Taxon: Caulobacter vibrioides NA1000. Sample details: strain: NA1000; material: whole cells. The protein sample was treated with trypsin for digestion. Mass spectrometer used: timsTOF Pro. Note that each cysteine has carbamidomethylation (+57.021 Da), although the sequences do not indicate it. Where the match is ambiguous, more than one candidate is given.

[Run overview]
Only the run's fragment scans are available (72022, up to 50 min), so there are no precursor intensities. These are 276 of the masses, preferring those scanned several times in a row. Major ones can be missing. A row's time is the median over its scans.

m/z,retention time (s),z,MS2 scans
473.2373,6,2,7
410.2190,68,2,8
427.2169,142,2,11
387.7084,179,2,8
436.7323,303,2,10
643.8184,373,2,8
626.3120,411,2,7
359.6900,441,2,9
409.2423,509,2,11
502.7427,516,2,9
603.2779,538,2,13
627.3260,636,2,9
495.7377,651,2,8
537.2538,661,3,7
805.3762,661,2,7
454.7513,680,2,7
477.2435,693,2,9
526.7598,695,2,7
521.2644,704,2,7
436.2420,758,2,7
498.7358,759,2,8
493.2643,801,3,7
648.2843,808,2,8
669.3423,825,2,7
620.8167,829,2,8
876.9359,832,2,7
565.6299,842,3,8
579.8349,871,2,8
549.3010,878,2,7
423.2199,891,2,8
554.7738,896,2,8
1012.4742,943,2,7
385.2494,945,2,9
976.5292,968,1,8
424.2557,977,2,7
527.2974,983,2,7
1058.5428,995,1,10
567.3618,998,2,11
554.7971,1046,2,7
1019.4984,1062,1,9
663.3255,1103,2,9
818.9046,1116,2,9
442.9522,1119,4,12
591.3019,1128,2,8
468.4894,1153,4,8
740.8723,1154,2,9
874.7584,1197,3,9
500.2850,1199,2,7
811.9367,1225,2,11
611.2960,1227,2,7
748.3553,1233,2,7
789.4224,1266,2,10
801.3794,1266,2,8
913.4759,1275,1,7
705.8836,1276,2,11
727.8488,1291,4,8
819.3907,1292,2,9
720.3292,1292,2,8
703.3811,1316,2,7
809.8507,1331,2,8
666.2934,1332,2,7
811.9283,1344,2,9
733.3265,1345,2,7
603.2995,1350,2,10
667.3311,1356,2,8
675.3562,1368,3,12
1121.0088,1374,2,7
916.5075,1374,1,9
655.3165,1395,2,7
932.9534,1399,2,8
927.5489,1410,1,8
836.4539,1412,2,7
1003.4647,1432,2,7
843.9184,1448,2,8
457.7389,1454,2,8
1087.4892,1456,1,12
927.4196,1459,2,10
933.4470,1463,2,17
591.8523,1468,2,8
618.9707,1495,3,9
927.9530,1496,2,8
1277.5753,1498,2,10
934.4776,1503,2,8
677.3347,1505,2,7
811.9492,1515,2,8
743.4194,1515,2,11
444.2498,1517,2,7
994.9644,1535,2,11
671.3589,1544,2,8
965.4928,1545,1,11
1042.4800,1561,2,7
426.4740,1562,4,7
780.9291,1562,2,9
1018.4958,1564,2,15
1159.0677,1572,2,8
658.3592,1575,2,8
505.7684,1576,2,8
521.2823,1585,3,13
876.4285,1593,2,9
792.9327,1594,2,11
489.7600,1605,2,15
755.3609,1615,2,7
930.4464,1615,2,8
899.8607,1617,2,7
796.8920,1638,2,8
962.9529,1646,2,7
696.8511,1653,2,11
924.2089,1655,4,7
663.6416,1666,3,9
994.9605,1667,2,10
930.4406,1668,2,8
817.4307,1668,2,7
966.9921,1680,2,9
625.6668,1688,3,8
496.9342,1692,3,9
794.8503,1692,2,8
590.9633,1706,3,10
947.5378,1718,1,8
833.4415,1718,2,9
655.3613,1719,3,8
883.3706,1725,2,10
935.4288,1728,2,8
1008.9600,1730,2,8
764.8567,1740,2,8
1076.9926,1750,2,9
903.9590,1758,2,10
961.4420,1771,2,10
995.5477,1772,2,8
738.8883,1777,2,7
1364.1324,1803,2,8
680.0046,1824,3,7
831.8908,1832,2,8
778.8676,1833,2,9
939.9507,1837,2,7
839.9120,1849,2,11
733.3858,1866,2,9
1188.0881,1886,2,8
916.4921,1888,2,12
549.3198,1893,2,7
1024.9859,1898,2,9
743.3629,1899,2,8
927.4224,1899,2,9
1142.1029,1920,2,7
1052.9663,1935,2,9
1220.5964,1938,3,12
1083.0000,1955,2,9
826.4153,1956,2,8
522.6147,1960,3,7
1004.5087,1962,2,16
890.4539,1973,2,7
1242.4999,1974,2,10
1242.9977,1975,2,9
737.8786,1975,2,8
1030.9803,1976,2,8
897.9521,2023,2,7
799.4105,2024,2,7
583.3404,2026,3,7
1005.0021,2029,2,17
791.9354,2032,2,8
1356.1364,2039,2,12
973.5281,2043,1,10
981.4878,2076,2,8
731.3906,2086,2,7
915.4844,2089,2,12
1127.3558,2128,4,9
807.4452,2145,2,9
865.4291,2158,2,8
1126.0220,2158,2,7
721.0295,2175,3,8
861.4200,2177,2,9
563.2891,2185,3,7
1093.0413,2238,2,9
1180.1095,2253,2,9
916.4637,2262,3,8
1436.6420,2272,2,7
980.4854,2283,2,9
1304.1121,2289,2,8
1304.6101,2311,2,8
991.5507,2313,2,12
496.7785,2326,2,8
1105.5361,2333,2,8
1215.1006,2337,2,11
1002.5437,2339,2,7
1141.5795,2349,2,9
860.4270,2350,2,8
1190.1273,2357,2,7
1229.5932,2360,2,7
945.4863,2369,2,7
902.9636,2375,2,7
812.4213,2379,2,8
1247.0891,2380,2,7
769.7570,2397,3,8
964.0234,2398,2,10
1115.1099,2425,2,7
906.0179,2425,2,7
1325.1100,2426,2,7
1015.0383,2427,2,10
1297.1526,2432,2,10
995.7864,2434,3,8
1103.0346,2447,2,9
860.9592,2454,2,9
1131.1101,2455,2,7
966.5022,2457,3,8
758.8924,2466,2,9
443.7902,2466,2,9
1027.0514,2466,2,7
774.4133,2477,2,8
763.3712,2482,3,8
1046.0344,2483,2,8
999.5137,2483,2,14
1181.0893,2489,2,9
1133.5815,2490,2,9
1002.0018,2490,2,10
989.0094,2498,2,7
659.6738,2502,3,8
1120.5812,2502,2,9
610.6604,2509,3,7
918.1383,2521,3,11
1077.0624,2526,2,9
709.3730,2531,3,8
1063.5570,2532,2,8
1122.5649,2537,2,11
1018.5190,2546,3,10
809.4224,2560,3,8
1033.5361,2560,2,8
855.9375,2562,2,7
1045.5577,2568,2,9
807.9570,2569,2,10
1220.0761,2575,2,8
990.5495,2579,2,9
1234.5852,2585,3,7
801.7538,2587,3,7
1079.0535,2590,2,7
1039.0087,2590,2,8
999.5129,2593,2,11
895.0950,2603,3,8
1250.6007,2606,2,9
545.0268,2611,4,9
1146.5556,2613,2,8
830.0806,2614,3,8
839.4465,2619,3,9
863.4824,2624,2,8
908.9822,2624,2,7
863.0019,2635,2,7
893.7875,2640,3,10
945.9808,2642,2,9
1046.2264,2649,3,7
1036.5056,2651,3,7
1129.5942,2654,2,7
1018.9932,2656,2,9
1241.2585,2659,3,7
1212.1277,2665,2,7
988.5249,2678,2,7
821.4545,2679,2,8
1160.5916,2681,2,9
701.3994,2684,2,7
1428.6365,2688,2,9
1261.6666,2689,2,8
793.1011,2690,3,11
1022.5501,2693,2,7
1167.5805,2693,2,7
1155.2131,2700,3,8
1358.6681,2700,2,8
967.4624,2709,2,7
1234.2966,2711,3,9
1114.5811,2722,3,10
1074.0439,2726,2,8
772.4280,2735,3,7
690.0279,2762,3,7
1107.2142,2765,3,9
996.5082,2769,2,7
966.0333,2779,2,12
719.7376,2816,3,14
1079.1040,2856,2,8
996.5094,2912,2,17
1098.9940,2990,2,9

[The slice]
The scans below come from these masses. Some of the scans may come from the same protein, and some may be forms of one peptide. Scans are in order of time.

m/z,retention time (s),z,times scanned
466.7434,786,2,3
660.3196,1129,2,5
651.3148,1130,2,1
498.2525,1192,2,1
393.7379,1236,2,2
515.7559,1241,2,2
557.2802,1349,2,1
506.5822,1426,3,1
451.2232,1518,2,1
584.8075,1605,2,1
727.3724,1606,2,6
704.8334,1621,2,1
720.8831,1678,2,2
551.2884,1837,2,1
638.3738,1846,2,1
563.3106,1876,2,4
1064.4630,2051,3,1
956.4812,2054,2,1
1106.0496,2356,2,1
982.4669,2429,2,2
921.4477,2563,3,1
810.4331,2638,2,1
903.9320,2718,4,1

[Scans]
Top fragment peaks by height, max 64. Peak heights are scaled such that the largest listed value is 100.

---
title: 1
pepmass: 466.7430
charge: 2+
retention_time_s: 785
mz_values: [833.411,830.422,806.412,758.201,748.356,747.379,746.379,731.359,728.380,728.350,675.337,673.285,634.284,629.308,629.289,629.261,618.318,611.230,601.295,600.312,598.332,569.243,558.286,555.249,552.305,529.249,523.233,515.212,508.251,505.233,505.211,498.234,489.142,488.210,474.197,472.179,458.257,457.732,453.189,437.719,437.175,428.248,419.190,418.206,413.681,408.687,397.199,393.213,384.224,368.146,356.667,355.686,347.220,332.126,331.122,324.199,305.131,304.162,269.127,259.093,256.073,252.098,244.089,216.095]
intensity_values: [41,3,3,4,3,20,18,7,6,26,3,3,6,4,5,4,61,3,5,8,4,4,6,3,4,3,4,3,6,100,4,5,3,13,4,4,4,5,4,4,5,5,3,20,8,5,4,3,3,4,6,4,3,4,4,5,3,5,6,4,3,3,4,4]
Interpreted peaks:
| m/z | ion |
|---|---|
| 304.162 | y2 +ER |
| 418.206 | y3 +N |
| 505.233 | y4 +S |
| 618.318 | y5 +I |
| 746.379 | y6 +Q |
| 833.411 | y7 +S |
| 428.248 | b4 |
| 488.210 | y4-NH3 |
| 600.312 | y5-H2O |
| 601.295 | y5-NH3 |
| 728.380 | y6-H2O |
| 457.732 | precursor-H2O^2 |
| 216.095 | SQ internal |
| 331.122 | SNE internal |
Candidates, best first: {"VSQISNER": "99%"}
From: Polyribonucleotide nucleotidyltransferase (pnp, B8GWZ0)

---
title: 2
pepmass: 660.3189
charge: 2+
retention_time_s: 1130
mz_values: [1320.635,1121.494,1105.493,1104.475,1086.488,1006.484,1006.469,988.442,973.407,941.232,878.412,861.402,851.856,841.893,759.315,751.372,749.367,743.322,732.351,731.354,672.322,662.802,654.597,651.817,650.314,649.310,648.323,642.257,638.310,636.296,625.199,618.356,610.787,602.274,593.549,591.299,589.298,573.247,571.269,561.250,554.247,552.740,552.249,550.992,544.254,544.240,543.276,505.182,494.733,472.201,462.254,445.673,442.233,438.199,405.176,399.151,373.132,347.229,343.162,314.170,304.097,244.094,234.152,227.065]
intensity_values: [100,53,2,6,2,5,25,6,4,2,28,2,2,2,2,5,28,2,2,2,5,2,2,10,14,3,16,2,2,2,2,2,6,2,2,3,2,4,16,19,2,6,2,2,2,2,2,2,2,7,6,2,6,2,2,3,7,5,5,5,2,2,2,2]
Interpreted peaks:
| m/z | ion |
|---|---|
| 347.229 | y3 +LSK |
| 462.254 | y4 +D |
| 591.299 | y5 +E |
| 648.323 | y6 +G |
| 749.367 | y7 +T |
| 878.412 | y8 +E |
| 1006.469 | y9 +Q |
| 1121.494 | y10 +D |
| 561.250 | y10^2 |
| 610.787 | y11^2 +V |
| 314.170 | b3 +VVD |
| 442.233 | b4 +Q |
| 571.269 | b5 +E |
| 672.322 | b6 +T |
| 973.407 | b9 +GED |
| 1086.488 | b10 +L |
| 731.354 | y7-H2O |
| 732.351 | y7-NH3 |
| 988.442 | y9-H2O |
| 494.733 | y9-H2O^2 |
| 1104.475 | y10-NH3 |
| 552.249 | y10-H2O^2 |
| 552.740 | y10-NH3^2 |
| 602.274 | y11-NH3^2 |
| 554.247 | b5-NH3 |
| 543.276 | a5 |
| 651.817 | precursor-NH3^2 |
| 244.094 | DQ internal |
| 343.162 | VDQ internal |
| 373.132 | DQE internal |
| 472.201 | VDQE internal |
Candidates, best first: {"VVDQETGEDLSK": "99%"}
From: Polyribonucleotide nucleotidyltransferase (pnp, B8GWZ0)

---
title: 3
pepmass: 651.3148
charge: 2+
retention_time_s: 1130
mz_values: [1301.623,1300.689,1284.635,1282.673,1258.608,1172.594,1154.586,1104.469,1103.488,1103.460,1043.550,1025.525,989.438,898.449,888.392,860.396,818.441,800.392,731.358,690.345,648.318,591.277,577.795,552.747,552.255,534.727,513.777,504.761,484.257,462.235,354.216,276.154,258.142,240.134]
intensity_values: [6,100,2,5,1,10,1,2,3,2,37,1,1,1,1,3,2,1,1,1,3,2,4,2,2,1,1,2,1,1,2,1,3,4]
Interpreted peaks:
| m/z | ion |
|---|---|
| 648.318 | y6 |
| 1103.488 | y10 |
| 552.255 | y10^2 |
| 731.358 | y7-H2O |
| 860.396 | y8-H2O |
| 989.438 | y9-NH3 |
| 1301.623 | precursor |
Candidates, best first: {"VVD(-h2o)QETGEDLSK": "15%", "VVDQET(-h2o)GEDLSK": "15%"}
From: Polyribonucleotide nucleotidyltransferase (pnp, B8GWZ0), if the peptide is right

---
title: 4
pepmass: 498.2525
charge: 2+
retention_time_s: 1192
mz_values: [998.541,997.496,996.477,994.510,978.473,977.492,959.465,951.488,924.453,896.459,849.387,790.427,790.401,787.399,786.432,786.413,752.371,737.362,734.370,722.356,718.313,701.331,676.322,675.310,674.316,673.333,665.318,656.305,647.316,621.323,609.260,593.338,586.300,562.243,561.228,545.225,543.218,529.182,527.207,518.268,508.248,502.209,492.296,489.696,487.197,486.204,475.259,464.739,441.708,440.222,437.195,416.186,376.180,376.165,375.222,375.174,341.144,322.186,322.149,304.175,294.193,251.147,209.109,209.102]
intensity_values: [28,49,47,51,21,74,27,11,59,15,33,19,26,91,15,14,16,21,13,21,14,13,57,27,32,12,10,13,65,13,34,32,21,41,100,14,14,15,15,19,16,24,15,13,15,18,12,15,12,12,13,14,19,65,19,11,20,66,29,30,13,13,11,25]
Interpreted peaks:
| m/z | ion |
|---|---|
| 561.228 | y5 |
| 674.316 | y6 +L |
| 787.399 | y7 +I |
| 924.453 | y8 +H |
| 209.102 | b2 +AH |
| 322.186 | b3 +I |
| 492.296 | b5 +LG |
| 621.323 | b6 +E |
| 752.371 | b7 +M |
| 849.387 | b8 +N(-nh3) |
| 486.204 | y4-H2O |
| 543.218 | y5-H2O |
| 656.305 | y6-H2O |
| 304.175 | b3-H2O |
| 734.370 | b7-H2O |
| 416.186 | b8-H2O^2 |
| 294.193 | a3 |
| 593.338 | a6 |
Candidates, best first: {"AHILGEMN(-nh3)K": "75%"}
From: Polyribonucleotide nucleotidyltransferase (pnp, B8GWZ0), if the peptide is right

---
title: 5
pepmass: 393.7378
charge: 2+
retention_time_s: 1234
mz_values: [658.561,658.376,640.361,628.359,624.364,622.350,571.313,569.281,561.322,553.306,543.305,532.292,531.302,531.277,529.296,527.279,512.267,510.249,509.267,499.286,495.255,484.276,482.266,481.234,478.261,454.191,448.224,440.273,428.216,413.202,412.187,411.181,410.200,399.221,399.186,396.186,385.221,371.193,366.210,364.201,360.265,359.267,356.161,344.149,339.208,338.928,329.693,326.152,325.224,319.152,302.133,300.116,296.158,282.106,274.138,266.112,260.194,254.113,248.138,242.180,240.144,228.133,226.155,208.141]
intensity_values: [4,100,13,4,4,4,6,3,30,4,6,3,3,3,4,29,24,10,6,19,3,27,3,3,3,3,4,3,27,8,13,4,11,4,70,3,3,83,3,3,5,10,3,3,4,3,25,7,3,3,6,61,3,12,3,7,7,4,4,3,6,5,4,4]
Interpreted peaks:
| m/z | ion |
|---|---|
| 260.194 | y2 +LK |
| 359.267 | y3 +V |
| 561.322 | y5 +SD |
| 658.376 | y6 +P |
| 329.693 | y6^2 |
| 226.155 | b2 +KP |
| 428.216 | b4 +SD |
| 527.279 | b5 +V |
| 640.361 | b6 +L |
| 543.305 | y5-H2O |
| 208.141 | b2-H2O |
| 296.158 | b3-NH3 |
| 410.200 | b4-H2O |
| 411.181 | b4-NH3 |
| 509.267 | b5-H2O |
| 510.249 | b5-NH3 |
| 622.350 | b6-H2O |
| 499.286 | a5 |
| 385.221 | precursor-NH3^2 |
| 302.133 | SDV internal |
| 399.186 | PSDV internal |
| 512.267 | PSDVL internal |
Candidates, best first: {"KPSDVLK": "95%"}
From: Polyribonucleotide nucleotidyltransferase (pnp, B8GWZ0)

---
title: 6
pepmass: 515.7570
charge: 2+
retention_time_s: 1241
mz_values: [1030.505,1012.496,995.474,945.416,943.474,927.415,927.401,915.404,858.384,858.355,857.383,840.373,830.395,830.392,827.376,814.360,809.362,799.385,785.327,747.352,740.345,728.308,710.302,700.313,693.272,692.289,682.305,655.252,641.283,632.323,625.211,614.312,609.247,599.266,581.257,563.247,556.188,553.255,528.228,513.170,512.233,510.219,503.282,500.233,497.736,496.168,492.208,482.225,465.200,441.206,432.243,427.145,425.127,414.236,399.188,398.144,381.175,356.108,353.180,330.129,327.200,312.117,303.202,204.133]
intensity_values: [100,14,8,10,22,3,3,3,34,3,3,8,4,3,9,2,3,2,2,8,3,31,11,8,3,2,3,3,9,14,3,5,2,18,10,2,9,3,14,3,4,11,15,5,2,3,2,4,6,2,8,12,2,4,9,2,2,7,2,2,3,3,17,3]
Interpreted peaks:
| m/z | ion |
|---|---|
| 204.133 | y2 +GK |
| 303.202 | y3 +V |
| 432.243 | y4 +E |
| 503.282 | y5 +A |
| 632.323 | y6 +E |
| 747.352 | y7 +D |
| 830.392 | y8 +T(-h2o) |
| 943.474 | y9 +I |
| 399.188 | b4 |
| 528.228 | b5 +E |
| 599.266 | b6 +A |
| 728.308 | b7 +E |
| 827.376 | b8 +V |
| 414.236 | y4-H2O |
| 614.312 | y6-H2O |
| 381.175 | b4-H2O |
| 510.219 | b5-H2O |
| 581.257 | b6-H2O |
| 710.302 | b7-H2O |
| 809.362 | b8-H2O |
| 500.233 | a5 |
| 700.313 | a7 |
| 799.385 | a8 |
| 1030.505 | precursor |
| 312.117 | EAE-H2O internal |
| 330.129 | EAE internal |
Candidates, best first: {"SIT(-h2o)DEAEVGK": "70%", "S(-h2o)ITDEAEVGK": "15%"}
From: Polyribonucleotide nucleotidyltransferase (pnp, B8GWZ0)

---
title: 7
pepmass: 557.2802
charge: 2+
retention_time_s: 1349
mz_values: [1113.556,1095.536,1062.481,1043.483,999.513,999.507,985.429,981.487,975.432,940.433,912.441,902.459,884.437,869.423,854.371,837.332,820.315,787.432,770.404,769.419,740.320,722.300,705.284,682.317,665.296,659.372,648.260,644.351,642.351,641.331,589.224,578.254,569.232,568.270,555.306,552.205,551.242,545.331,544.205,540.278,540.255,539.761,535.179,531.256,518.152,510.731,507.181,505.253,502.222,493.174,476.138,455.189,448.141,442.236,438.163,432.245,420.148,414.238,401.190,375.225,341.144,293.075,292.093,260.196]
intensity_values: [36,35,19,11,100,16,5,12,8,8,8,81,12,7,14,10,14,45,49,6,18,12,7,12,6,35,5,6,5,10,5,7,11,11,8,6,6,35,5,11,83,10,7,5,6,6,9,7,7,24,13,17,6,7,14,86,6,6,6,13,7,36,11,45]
Interpreted peaks:
| m/z | ion |
|---|---|
| 260.196 | y2 +LK |
| 375.225 | y3 +D |
| 432.245 | y4 +G |
| 545.331 | y5 +I |
| 659.372 | y6 +N |
| 787.432 | y7 +Q |
| 902.459 | y8 +D |
| 999.513 | y9 +P |
| 455.189 | b4 |
| 569.232 | b5 +N |
| 682.317 | b6 +I |
| 854.371 | b8 +GD |
| 414.238 | y4-H2O |
| 642.351 | y6-NH3 |
| 769.419 | y7-H2O |
| 770.404 | y7-NH3 |
| 438.163 | b4-NH3 |
| 552.205 | b5-NH3 |
| 665.296 | b6-NH3 |
| 837.332 | b8-NH3 |
| 1113.556 | precursor |
| 341.144 | PDQ internal |
| 568.270 | PDQNI internal |
Candidates, best first: {"NPDQNIGDLK": "99%"}
From: N-methylhydantoinase HyuB (CCNA_02454, A0A0H3C9T9)

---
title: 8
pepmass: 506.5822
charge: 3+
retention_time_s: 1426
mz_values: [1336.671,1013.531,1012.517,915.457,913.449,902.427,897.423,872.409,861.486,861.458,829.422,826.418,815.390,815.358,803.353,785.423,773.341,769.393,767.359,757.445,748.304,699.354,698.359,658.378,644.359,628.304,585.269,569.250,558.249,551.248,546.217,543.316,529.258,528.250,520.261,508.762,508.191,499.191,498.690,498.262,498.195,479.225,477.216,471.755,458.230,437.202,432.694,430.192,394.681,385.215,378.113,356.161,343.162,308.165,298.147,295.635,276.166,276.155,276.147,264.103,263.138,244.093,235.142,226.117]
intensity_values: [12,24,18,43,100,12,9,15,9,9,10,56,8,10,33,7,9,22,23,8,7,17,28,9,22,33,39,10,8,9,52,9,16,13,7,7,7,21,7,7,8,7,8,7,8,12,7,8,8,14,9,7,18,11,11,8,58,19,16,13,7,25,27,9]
Interpreted peaks:
| m/z | ion |
|---|---|
| 276.166 | y2 +TR |
| 528.250 | y4 +HD |
| 585.269 | y5 +G |
| 698.359 | y6 +L |
| 769.393 | y7 +A |
| 826.418 | y8 +G |
| 913.449 | y9 +S |
| 1012.517 | y10 +V |
| 628.304 | y12^2 +DQ |
| 263.138 | b2 +YV |
| 1336.671 | y13-H2O |
| 803.353 | b8-NH3 |
| 915.457 | b9-H2O |
| 235.142 | a2 |
| 244.093 | DQ internal |
| 343.162 | VDQ internal |
| 430.192 | DQVS internal |
Candidates, best first: {"YVDQVSGALGHDTR": "99%"}
From: N-methylhydantoinase HyuB (CCNA_02454, A0A0H3C9T9)

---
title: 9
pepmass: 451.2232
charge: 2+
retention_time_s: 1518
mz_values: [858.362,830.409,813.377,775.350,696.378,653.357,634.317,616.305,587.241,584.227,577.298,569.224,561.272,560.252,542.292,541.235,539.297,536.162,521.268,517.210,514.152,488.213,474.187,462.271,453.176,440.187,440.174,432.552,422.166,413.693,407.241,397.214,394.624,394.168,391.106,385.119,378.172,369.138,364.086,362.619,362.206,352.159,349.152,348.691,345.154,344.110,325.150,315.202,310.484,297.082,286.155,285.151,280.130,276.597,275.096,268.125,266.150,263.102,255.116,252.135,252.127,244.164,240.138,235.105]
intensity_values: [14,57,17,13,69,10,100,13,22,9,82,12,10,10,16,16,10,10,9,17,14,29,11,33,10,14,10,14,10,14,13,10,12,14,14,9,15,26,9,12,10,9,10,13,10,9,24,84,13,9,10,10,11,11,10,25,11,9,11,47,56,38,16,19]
Interpreted peaks:
| m/z | ion |
|---|---|
| 244.164 | y2 +PK |
| 315.202 | y3 +A |
| 462.271 | y4 +F |
| 577.298 | y5 +D |
| 634.317 | y6 +G |
| 830.409 | y8 +D(-h2o)V |
| 268.125 | b3 +AD(-h2o)V |
| 325.150 | b4 +G |
| 440.174 | b5 +D |
| 587.241 | b6 +F |
| 616.305 | y6-H2O |
| 813.377 | y8-NH3 |
| 422.166 | b5-H2O |
| 240.138 | a3 |
| 235.105 | DF-CO internal |
| 263.102 | DF internal |
| 369.138 | D(-h2o)VGD internal |
Candidates, best first: {"AD(-h2o)VGDFAPK": "85%"}
From: Polyribonucleotide nucleotidyltransferase (pnp, B8GWZ0)

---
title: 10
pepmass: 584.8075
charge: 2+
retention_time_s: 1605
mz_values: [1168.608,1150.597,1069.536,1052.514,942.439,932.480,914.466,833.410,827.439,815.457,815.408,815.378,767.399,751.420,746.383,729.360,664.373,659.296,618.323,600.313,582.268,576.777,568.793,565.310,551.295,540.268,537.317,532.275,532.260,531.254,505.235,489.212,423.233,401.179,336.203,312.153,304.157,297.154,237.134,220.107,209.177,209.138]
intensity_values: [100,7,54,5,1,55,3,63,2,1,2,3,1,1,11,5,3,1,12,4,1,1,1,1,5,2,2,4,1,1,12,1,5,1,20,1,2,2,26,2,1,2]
Compared with scan 1, the neutral mass is about 236.13 Da heavier. Recurring here: that scan's y2, y4, y5, y6 and y7. Moved by the same mass: that scan's b4 to 664.373 (b6 here).
Interpreted peaks:
| m/z | ion |
|---|---|
| 304.157 | y2 +ER |
| 505.235 | y4 +SN |
| 618.323 | y5 +I |
| 746.383 | y6 +Q |
| 833.410 | y7 +S |
| 932.480 | y8 +V |
| 1069.536 | y9 +H |
| 237.134 | b2 +VH |
| 336.203 | b3 +V |
| 423.233 | b4 +S |
| 551.295 | b5 +Q |
| 664.373 | b6 +I |
| 751.420 | b7 +S |
| 401.179 | y3-NH3 |
| 600.313 | y5-H2O |
| 729.360 | y6-NH3 |
| 815.408 | y7-H2O |
| 914.466 | y8-H2O |
| 1052.514 | y9-NH3 |
| 209.138 | a2 |
| 1168.608 | precursor |
Candidates, best first: {"VHVSQISNER": "99%"}
From: Polyribonucleotide nucleotidyltransferase (pnp, B8GWZ0)

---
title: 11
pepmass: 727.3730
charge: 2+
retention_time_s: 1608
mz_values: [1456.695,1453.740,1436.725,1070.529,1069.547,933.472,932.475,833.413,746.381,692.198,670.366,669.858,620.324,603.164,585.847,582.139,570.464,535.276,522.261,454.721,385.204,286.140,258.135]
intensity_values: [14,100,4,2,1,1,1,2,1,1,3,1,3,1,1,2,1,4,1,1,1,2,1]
Against scan 10, the neutral mass is about 285.13 Da heavier. The peaks in common include scan 10's y6, y7, y8 and y9. Moved by the same mass: scan 10's b2 to 522.261 (b5 here).
Interpreted peaks:
| m/z | ion |
|---|---|
| 746.381 | y6 |
| 833.413 | y7 +S |
| 932.475 | y8 +V |
| 1069.547 | y9 +H |
| 535.276 | y9^2 |
| 669.858 | y12^2 +GLV |
| 286.140 | b3 +DGL |
| 385.204 | b4 +V |
| 522.261 | b5 +H |
| 1453.740 | precursor |
Candidates, best first: {"DGLVHVSQISNER": "90%"}
From: Polyribonucleotide nucleotidyltransferase (pnp, B8GWZ0)

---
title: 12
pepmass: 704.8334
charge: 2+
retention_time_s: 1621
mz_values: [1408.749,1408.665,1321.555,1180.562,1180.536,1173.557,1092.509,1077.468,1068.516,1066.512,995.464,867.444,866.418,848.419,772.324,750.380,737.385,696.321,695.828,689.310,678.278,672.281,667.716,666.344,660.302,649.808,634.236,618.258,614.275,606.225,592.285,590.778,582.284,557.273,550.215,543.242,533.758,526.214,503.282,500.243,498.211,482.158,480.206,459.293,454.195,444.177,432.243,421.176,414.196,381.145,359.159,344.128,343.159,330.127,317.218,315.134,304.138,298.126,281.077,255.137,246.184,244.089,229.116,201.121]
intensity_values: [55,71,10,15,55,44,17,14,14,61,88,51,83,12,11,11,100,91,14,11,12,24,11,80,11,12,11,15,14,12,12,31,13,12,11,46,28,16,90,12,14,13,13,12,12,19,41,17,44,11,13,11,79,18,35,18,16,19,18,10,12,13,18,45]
Interpreted peaks: nothing assigned
Candidates, best first: unknown
Part of the spectrum fits: VENAEQAYADAVK/2 at m/z 704.34, with y3 317.218, b3 343.159, b4 414.196, y4 432.243, y5 503.282, b5 543.242, y6 666.344, y7 737.385

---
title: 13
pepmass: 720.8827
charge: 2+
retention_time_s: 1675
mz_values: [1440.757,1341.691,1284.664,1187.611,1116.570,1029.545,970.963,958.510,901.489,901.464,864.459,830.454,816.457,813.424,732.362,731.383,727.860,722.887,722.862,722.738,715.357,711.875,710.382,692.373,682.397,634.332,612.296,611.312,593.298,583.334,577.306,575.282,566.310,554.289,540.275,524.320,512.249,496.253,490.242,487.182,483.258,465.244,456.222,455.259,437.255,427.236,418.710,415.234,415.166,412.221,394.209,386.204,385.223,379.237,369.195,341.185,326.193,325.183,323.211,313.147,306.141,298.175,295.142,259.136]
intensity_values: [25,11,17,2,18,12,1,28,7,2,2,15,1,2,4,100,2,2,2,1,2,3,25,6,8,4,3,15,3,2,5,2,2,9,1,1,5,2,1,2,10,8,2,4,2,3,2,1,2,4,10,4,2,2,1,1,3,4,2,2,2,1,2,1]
Interpreted peaks:
| m/z | ion |
|---|---|
| 577.306 | y5 |
| 634.332 | y6 +G |
| 731.383 | y7 +P |
| 830.454 | y8 +V |
| 901.489 | y9 +A |
| 958.510 | y10 +G |
| 1029.545 | y11 +A |
| 1116.570 | y12 +S |
| 1187.611 | y13 +A |
| 1284.664 | y14 +P |
| 1341.691 | y15 +G |
| 325.183 | b4 |
| 412.221 | b5 +S |
| 483.258 | b6 +A |
| 540.275 | b7 +G |
| 611.312 | b8 +A |
| 710.382 | b9 +V |
| 864.459 | b11 +PG |
| 813.424 | y8-NH3 |
| 394.209 | b5-H2O |
| 465.244 | b6-H2O |
| 593.298 | b8-H2O |
| 692.373 | b9-H2O |
| 455.259 | a6 |
| 711.875 | precursor-H2O^2 |
| 1440.757 | precursor |
| 313.147 | GPAS internal |
Candidates, best first: {"VGPASAGAVPGPAAYR": "99%"}
From: N-methylhydantoinase HyuB (CCNA_02454, A0A0H3C9T9)

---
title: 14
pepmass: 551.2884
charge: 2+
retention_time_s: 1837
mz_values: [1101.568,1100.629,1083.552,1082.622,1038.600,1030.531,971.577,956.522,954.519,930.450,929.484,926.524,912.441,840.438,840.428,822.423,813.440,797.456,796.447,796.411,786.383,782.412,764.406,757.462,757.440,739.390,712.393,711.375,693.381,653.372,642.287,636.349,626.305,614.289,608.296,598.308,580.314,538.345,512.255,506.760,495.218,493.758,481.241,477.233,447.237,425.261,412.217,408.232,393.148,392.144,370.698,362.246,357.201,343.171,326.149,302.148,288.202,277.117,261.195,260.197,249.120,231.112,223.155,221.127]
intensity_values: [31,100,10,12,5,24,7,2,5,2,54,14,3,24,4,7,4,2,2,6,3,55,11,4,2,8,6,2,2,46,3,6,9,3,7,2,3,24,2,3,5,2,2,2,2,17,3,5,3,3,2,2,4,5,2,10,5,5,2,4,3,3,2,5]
Interpreted peaks:
| m/z | ion |
|---|---|
| 288.202 | y2 +LR |
| 425.261 | y3 +H |
| 538.345 | y4 +L |
| 653.372 | y5 +D |
| 782.412 | y6 +E |
| 929.484 | y7 +F |
| 1030.531 | y8 +T |
| 408.232 | y3-NH3 |
| 636.349 | y5-NH3 |
| 764.406 | y6-H2O |
| 506.760 | y8-H2O^2 |
| 302.148 | b3-H2O |
| 1101.568 | precursor |
| 277.117 | FE internal |
| 392.144 | FED internal |
| 495.218 | EDLH internal |
Candidates, best first: {"ATFEDLHLR": "99%"}
From: N-methylhydantoinase HyuB (CCNA_02454, A0A0H3C9T9)
Probable co-eluting peptide: EGRPWLTIK/2 at m/z 550.32, with y2 260.197, b3 343.171, b5 626.305, b6 739.390, y6 757.462, b7 840.438

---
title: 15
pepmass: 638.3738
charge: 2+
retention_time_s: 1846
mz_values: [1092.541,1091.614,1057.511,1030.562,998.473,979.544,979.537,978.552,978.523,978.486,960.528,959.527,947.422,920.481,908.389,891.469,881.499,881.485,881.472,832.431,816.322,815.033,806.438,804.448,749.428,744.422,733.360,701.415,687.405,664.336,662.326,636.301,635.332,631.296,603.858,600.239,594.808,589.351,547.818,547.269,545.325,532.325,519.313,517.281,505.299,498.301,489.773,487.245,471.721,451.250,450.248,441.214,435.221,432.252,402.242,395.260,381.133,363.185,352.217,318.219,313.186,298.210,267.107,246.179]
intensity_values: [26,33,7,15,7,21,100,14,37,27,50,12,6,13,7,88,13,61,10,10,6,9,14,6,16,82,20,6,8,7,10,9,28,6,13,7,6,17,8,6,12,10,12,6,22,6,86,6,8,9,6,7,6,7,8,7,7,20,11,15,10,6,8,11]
Interpreted peaks:
| m/z | ion |
|---|---|
| 246.179 | y2 +VK |
| 432.252 | y4 +DA |
| 545.325 | y5 +I |
| 687.405 | y7 +AA |
| 744.422 | y8 +G |
| 881.485 | y9 +H |
| 978.523 | y10 +P |
| 489.773 | y10^2 |
| 1091.614 | y11 +L |
| 298.210 | b3 +ALL |
| 395.260 | b4 +P |
| 532.325 | b5 +H |
| 589.351 | b6 +G |
| 959.527 | b10 |
| 1030.562 | b11 +A |
| 960.528 | y10-H2O |
| 313.186 | GAAI internal |
Candidates, best first: {"ALLPHGAAIDAVK": "99%"}
From: N-methylhydantoinase HyuB (CCNA_02454, A0A0H3C9T9)

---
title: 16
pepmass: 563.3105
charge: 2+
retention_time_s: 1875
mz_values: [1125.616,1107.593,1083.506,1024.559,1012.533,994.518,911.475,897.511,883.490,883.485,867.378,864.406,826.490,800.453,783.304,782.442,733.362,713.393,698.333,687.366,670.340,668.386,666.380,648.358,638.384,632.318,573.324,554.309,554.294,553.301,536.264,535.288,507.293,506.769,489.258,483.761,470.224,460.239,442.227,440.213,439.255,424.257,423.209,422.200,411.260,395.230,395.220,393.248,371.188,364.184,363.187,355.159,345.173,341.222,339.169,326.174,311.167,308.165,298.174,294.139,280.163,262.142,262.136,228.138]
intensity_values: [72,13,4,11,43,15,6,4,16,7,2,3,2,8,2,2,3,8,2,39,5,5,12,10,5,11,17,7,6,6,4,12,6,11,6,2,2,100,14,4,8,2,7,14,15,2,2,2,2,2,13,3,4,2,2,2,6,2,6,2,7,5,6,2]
Interpreted peaks:
| m/z | ion |
|---|---|
| 262.142 | y2 +DK |
| 363.187 | y3 +T |
| 460.239 | y4 +P |
| 573.324 | y5 +I |
| 687.366 | y6 +N |
| 800.453 | y7 +I |
| 883.490 | y8 +T(-h2o) |
| 1012.533 | y9 +E |
| 506.769 | y9^2 |
| 326.174 | b3 +IET(-h2o) |
| 439.255 | b4 +I |
| 553.301 | b5 +N |
| 666.380 | b6 +I |
| 345.173 | y3-H2O |
| 442.227 | y4-H2O |
| 670.340 | y6-NH3 |
| 782.442 | y7-H2O |
| 994.518 | y9-H2O |
| 308.165 | b3-H2O |
| 535.288 | b5-H2O |
| 536.264 | b5-NH3 |
| 298.174 | a3 |
| 411.260 | a4 |
| 638.384 | a6 |
| 554.309 | precursor-H2O^2 |
| 1125.616 | precursor |
| 424.257 | T(-h2o)INI internal |
| 440.213 | ET(-h2o)IN internal |
Candidates, best first: {"IET(-h2o)INIPTDK": "90%"}
From: Polyribonucleotide nucleotidyltransferase (pnp, B8GWZ0)

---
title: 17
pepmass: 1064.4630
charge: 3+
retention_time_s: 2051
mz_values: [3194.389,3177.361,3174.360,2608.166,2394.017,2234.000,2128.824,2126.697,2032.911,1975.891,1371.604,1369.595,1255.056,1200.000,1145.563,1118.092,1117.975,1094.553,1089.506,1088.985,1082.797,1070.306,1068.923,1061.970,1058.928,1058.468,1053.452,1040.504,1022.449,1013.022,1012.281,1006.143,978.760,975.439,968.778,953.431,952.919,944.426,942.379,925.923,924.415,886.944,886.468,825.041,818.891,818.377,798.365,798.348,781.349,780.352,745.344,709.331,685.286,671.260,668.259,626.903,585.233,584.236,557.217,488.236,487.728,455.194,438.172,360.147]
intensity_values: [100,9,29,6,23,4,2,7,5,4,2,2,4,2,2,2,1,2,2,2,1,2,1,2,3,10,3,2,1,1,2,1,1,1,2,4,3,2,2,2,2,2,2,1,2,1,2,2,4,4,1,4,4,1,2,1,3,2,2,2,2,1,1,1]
Interpreted peaks:
| m/z | ion |
|---|---|
| 745.344 | y6 |
| 487.728 | y8^2 +QT |
| 709.331 | y13^2 |
| 818.377 | y15^2 +FA |
| 924.415 | y17^2 +PD |
| 952.919 | y18^2 +G |
| 1975.891 | y19 +A |
| 2032.911 | y20 +G |
| 1088.985 | y22^2 +GS |
| 2234.000 | y23 +G |
| 2394.017 | y24 +C |
| 2608.166 | y26 +TI |
| 455.194 | b3 +QYY |
| 584.236 | b4 +E |
| 685.286 | b5 +T |
| 798.365 | b6 +I |
| 944.426 | y18-NH3^2 |
| 438.172 | b3-NH3 |
| 668.259 | b5-NH3 |
| 780.352 | b6-H2O |
| 781.349 | b6-NH3 |
| 1058.468 | precursor-H2O^3 |
Candidates, best first: {"QYYETICGGSGAGPDFAGTDAVQTHMTNSR": "90%"}
From: N-methylhydantoinase HyuB (CCNA_02454, A0A0H3C9T9)

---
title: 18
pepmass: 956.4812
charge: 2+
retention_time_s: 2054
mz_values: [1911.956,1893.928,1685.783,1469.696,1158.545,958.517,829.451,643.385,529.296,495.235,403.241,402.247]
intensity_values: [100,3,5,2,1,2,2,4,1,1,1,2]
Interpreted peaks:
| m/z | ion |
|---|---|
| 402.247 | y4 |
| 643.385 | y7 +AAV |
| 829.451 | y9 +AD |
| 1469.696 | y14 |
| 1685.783 | y16 +SE |
| 1911.956 | precursor |
Candidates, best first: {"LLSENPEHYADAAVAGVR": "90%"}
From: N-methylhydantoinase HyuB (CCNA_02454, A0A0H3C9T9)

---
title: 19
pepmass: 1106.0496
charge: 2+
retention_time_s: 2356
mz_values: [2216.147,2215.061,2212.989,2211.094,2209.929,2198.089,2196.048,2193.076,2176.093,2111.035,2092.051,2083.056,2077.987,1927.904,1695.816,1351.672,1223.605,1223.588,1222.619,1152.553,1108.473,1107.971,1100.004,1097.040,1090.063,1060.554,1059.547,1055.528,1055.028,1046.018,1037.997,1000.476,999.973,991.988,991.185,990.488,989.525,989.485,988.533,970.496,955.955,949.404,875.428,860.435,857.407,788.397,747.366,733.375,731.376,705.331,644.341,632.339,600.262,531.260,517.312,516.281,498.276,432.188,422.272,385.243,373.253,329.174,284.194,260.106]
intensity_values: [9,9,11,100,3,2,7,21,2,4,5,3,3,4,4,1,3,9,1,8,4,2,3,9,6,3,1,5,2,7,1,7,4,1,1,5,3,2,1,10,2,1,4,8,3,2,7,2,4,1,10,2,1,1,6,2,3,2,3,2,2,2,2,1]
Interpreted peaks:
| m/z | ion |
|---|---|
| 373.253 | y3 +VVR |
| 517.312 | y5 +GS |
| 632.339 | y6 +D |
| 747.366 | y7 +D |
| 860.435 | y8 +L |
| 989.485 | y9 +E |
| 1152.553 | y10 +Y |
| 1223.588 | y11 +A |
| 1695.816 | y16 |
| 1927.904 | y18 +TM |
| 999.973 | y19^2 +A |
| 284.194 | b3 +VLA |
| 385.243 | b4 +T |
| 516.281 | b5 +M |
| 644.341 | b6 +Q |
| 731.376 | b7 +S |
| 788.397 | b8 +G |
| 875.428 | b9 +S |
| 1059.547 | b11 +LA |
| 1222.619 | b12 +Y |
| 1351.672 | b13 +E |
| 955.955 | y18-NH3^2 |
| 498.276 | b5-H2O |
| 857.407 | b9-H2O |
| 970.496 | b10-H2O |
| 1097.040 | precursor-H2O^2 |
| 2211.094 | precursor |
| 432.188 | ATMQ internal |
| 1000.476 | y19^2 iso1 |
Candidates, best first: {"VLATMQSGSLAYELDDGSVVR": "99%"}
From: N-methylhydantoinase HyuB (CCNA_02454, A0A0H3C9T9)

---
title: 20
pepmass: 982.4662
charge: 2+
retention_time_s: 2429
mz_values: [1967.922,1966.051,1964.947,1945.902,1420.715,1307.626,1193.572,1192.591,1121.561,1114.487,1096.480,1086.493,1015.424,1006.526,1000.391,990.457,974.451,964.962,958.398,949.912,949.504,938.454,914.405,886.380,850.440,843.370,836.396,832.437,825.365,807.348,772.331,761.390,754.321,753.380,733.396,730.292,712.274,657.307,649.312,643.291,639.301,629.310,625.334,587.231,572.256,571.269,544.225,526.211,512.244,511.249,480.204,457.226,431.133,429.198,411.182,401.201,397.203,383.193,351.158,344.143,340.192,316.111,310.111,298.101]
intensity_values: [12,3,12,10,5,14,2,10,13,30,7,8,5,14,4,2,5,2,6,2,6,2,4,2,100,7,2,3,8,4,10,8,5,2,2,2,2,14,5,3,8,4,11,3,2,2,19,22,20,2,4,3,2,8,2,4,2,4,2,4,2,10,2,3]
Interpreted peaks:
| m/z | ion |
|---|---|
| 340.192 | y3 +HLA |
| 512.244 | y5 +GD |
| 625.334 | y6 +L |
| 753.380 | y7 +Q |
| 850.440 | y8 +P |
| 949.504 | y9 +V |
| 1006.526 | y10 +G |
| 1121.561 | y11 +D |
| 1192.591 | y12 +A |
| 1307.626 | y13 +D |
| 1420.715 | y14 +L |
| 316.111 | b3 +EAD |
| 429.198 | b4 +L |
| 544.225 | b5 +D |
| 657.307 | b6 +L |
| 772.331 | b7 +D |
| 843.370 | b8 +A |
| 958.398 | b9 +D |
| 1015.424 | b10 +G |
| 1114.487 | b11 +V |
| 832.437 | y8-H2O |
| 298.101 | b3-H2O |
| 411.182 | b4-H2O |
| 526.211 | b5-H2O |
| 639.301 | b6-H2O |
| 754.321 | b7-H2O |
| 825.365 | b8-H2O |
| 1096.480 | b11-H2O |
| 401.201 | a4 |
| 629.310 | a6 |
| 1086.493 | a11 |
| 310.111 | GDH internal |
| 344.143 | DLD internal |
| 457.226 | DLDL internal |
| 511.249 | PQLGD internal |
Candidates, best first: {"EADLDLDADGVPQLGDHLA": "99%"}
From: Conserved hypothetical cytosolic protein (CCNA_00561, A0A0H3C640)

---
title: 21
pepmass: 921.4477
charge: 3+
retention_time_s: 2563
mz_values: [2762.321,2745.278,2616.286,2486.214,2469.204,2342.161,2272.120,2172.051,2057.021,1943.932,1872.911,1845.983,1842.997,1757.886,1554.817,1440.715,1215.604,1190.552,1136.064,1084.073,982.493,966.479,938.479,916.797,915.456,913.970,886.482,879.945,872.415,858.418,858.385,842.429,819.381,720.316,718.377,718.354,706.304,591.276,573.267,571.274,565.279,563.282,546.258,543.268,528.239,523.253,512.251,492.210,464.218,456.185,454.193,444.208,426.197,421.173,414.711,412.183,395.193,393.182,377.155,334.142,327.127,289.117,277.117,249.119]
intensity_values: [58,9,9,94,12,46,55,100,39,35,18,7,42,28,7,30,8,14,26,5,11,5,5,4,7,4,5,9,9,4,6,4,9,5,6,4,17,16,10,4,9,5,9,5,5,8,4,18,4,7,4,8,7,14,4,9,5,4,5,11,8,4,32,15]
Interpreted peaks:
| m/z | ion |
|---|---|
| 718.377 | y7 |
| 1190.552 | y12 |
| 1440.715 | y14 +HL |
| 1757.886 | y17 +GFI |
| 1872.911 | y18 +D |
| 1943.932 | y19 +A |
| 2057.021 | y20 +L |
| 2172.051 | y21 +D |
| 1136.064 | y22^2 +V |
| 2342.161 | y23 +A |
| 2486.214 | y25 +GS |
| 277.117 | b2 +FE |
| 334.142 | b3 +G |
| 421.173 | b4 +S |
| 492.210 | b5 +A |
| 591.276 | b6 +V |
| 706.304 | b7 +D |
| 819.381 | b8 +L |
| 414.711 | y8-H2O^2 |
| 543.268 | y11-H2O^2 |
| 842.429 | y16-NH3^2 |
| 2469.204 | y25-NH3 |
| 573.267 | b6-H2O |
| 872.415 | b9-H2O |
| 249.119 | a2 |
| 563.282 | a6 |
| 915.456 | precursor-H2O^3 |
| 2762.321 | precursor |
Candidates, best first: {"FEGSAVDLADGFIHLSAGEQAQETAAK": "90%"}
From: Conserved hypothetical cytosolic protein (CCNA_00561, A0A0H3C640)

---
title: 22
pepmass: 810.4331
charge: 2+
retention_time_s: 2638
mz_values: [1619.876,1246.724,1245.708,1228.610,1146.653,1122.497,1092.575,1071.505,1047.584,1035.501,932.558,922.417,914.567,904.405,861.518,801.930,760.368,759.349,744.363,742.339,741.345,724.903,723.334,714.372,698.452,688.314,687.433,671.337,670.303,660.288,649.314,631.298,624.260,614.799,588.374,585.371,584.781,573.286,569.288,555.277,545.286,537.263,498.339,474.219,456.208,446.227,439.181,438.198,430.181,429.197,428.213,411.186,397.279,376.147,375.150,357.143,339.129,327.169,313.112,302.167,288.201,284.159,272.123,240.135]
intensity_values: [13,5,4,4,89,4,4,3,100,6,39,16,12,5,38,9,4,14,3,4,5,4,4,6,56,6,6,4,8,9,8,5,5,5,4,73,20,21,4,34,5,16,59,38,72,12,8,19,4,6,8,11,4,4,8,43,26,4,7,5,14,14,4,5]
Interpreted peaks:
| m/z | ion |
|---|---|
| 288.201 | y2 +LR |
| 498.339 | y4 +PI |
| 585.371 | y5 +S |
| 698.452 | y6 +L |
| 861.518 | y7 +Y |
| 932.558 | y8 +A |
| 1047.584 | y9 +D |
| 1146.653 | y10 +V |
| 1245.708 | y11 +V |
| 375.150 | b4 |
| 474.219 | b5 +V |
| 573.286 | b6 +V |
| 688.314 | b7 +D |
| 759.349 | b8 +A |
| 922.417 | b9 +Y |
| 1035.501 | b10 +L |
| 357.143 | b4-H2O |
| 456.208 | b5-H2O |
| 555.277 | b6-H2O |
| 670.303 | b7-H2O |
| 741.345 | b8-H2O |
| 904.405 | b9-H2O |
| 446.227 | a5 |
| 801.930 | precursor-NH3^2 |
Candidates, best first: {"GDTTVVDAYLSPILR": "99%"}
From: N-methylhydantoinase HyuB (CCNA_02454, A0A0H3C9T9)

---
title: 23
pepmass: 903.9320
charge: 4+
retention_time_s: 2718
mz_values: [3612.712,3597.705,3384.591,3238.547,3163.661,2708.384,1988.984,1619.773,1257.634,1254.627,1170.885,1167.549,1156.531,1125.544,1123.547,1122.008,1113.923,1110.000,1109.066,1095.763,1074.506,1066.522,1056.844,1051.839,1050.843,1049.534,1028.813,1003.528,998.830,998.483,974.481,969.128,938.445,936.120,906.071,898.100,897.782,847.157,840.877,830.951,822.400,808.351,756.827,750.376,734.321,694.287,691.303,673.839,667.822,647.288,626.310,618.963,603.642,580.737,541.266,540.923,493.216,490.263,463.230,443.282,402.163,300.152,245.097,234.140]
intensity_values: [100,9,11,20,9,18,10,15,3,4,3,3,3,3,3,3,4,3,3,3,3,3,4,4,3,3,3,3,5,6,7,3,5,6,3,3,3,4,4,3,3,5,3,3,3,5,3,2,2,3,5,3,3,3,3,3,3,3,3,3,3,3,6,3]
Interpreted peaks:
| m/z | ion |
|---|---|
| 808.351 | y8 |
| 1254.627 | y12 |
| 1619.773 | y15 +PHM |
| 938.445 | y18^2 +ANA |
| 1988.984 | y19 +I |
| 936.120 | y26^3 |
| 1050.843 | y29^3 +CAL |
| 3384.591 | y31 +FS |
| 694.287 | b6 |
| 898.100 | b24^3 |
| 647.288 | y6-NH3 |
| 734.321 | y7-NH3 |
| 3612.712 | precursor |
Candidates, best first: {"LDFSCALFDRDGNLIANAPHMPVHLGSMGDSVR": "90%"}
From: N-methylhydantoinase HyuB (CCNA_02454, A0A0H3C9T9)

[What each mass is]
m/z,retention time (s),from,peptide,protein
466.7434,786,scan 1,VSQISNER,pnp
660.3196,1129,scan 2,VVDQETGEDLSK,pnp
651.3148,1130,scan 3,VVD(-h2o)QETGEDLSK (only a guess),"pnp, if the peptide is right"
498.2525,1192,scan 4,AHILGEMN(-nh3)K (uncertain),"pnp, if the peptide is right"
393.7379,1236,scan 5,KPSDVLK,pnp
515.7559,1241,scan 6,SIT(-h2o)DEAEVGK (site uncertain),pnp
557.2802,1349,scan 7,NPDQNIGDLK,N-methylhydantoinase HyuB (A0A0H3C9T9)
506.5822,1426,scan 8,YVDQVSGALGHDTR,N-methylhydantoinase HyuB (A0A0H3C9T9)
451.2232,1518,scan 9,AD(-h2o)VGDFAPK,pnp
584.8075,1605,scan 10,VHVSQISNER,pnp
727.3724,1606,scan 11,DGLVHVSQISNER,pnp
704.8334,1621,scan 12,no label,-
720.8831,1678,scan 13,VGPASAGAVPGPAAYR,N-methylhydantoinase HyuB (A0A0H3C9T9)
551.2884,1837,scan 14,ATFEDLHLR,N-methylhydantoinase HyuB (A0A0H3C9T9)
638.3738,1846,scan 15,ALLPHGAAIDAVK,N-methylhydantoinase HyuB (A0A0H3C9T9)
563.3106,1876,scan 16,IET(-h2o)INIPTDK,pnp
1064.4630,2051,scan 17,QYYETICGGSGAGPDFAGTDAVQTHMTNSR,N-methylhydantoinase HyuB (A0A0H3C9T9)
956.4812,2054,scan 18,LLSENPEHYADAAVAGVR,N-methylhydantoinase HyuB (A0A0H3C9T9)
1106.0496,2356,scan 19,VLATMQSGSLAYELDDGSVVR,N-methylhydantoinase HyuB (A0A0H3C9T9)
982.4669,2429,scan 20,EADLDLDADGVPQLGDHLA,Conserved hypothetical cytosolic protein (A0A0H3C640)
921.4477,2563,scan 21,FEGSAVDLADGFIHLSAGEQAQETAAK,Conserved hypothetical cytosolic protein (A0A0H3C640)
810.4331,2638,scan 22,GDTTVVDAYLSPILR,N-methylhydantoinase HyuB (A0A0H3C9T9)
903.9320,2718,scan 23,LDFSCALFDRDGNLIANAPHMPVHLGSMGDSVR,N-methylhydantoinase HyuB (A0A0H3C9T9)

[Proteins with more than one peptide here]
- Scans 1, 2, 5, 6, 9, 10, 11 and 16: 8 peptides of Polyribonucleotide nucleotidyltransferase (pnp, B8GWZ0). These scans cover residues 548-566, 616-625, 648-660, 663-669 and 693-704 of its 712 residues. Scans 3 and 4 may belong here too.
- Scans 7, 8, 13, 14, 15, 17, 18, 19, 22 and 23: 10 peptides of N-methylhydantoinase HyuB (CCNA_02454, A0A0H3C9T9). These scans cover residues 33-63, 200-214, 216-229, 333-348, 555-563, 718-750, 861-870, 913-933 and 1051-1080 of its 1192 residues.
- Scans 20 and 21: 2 peptides of Conserved hypothetical cytosolic protein (CCNA_00561, A0A0H3C640). These scans cover residues 22-48 and 96-114 of its 114 residues.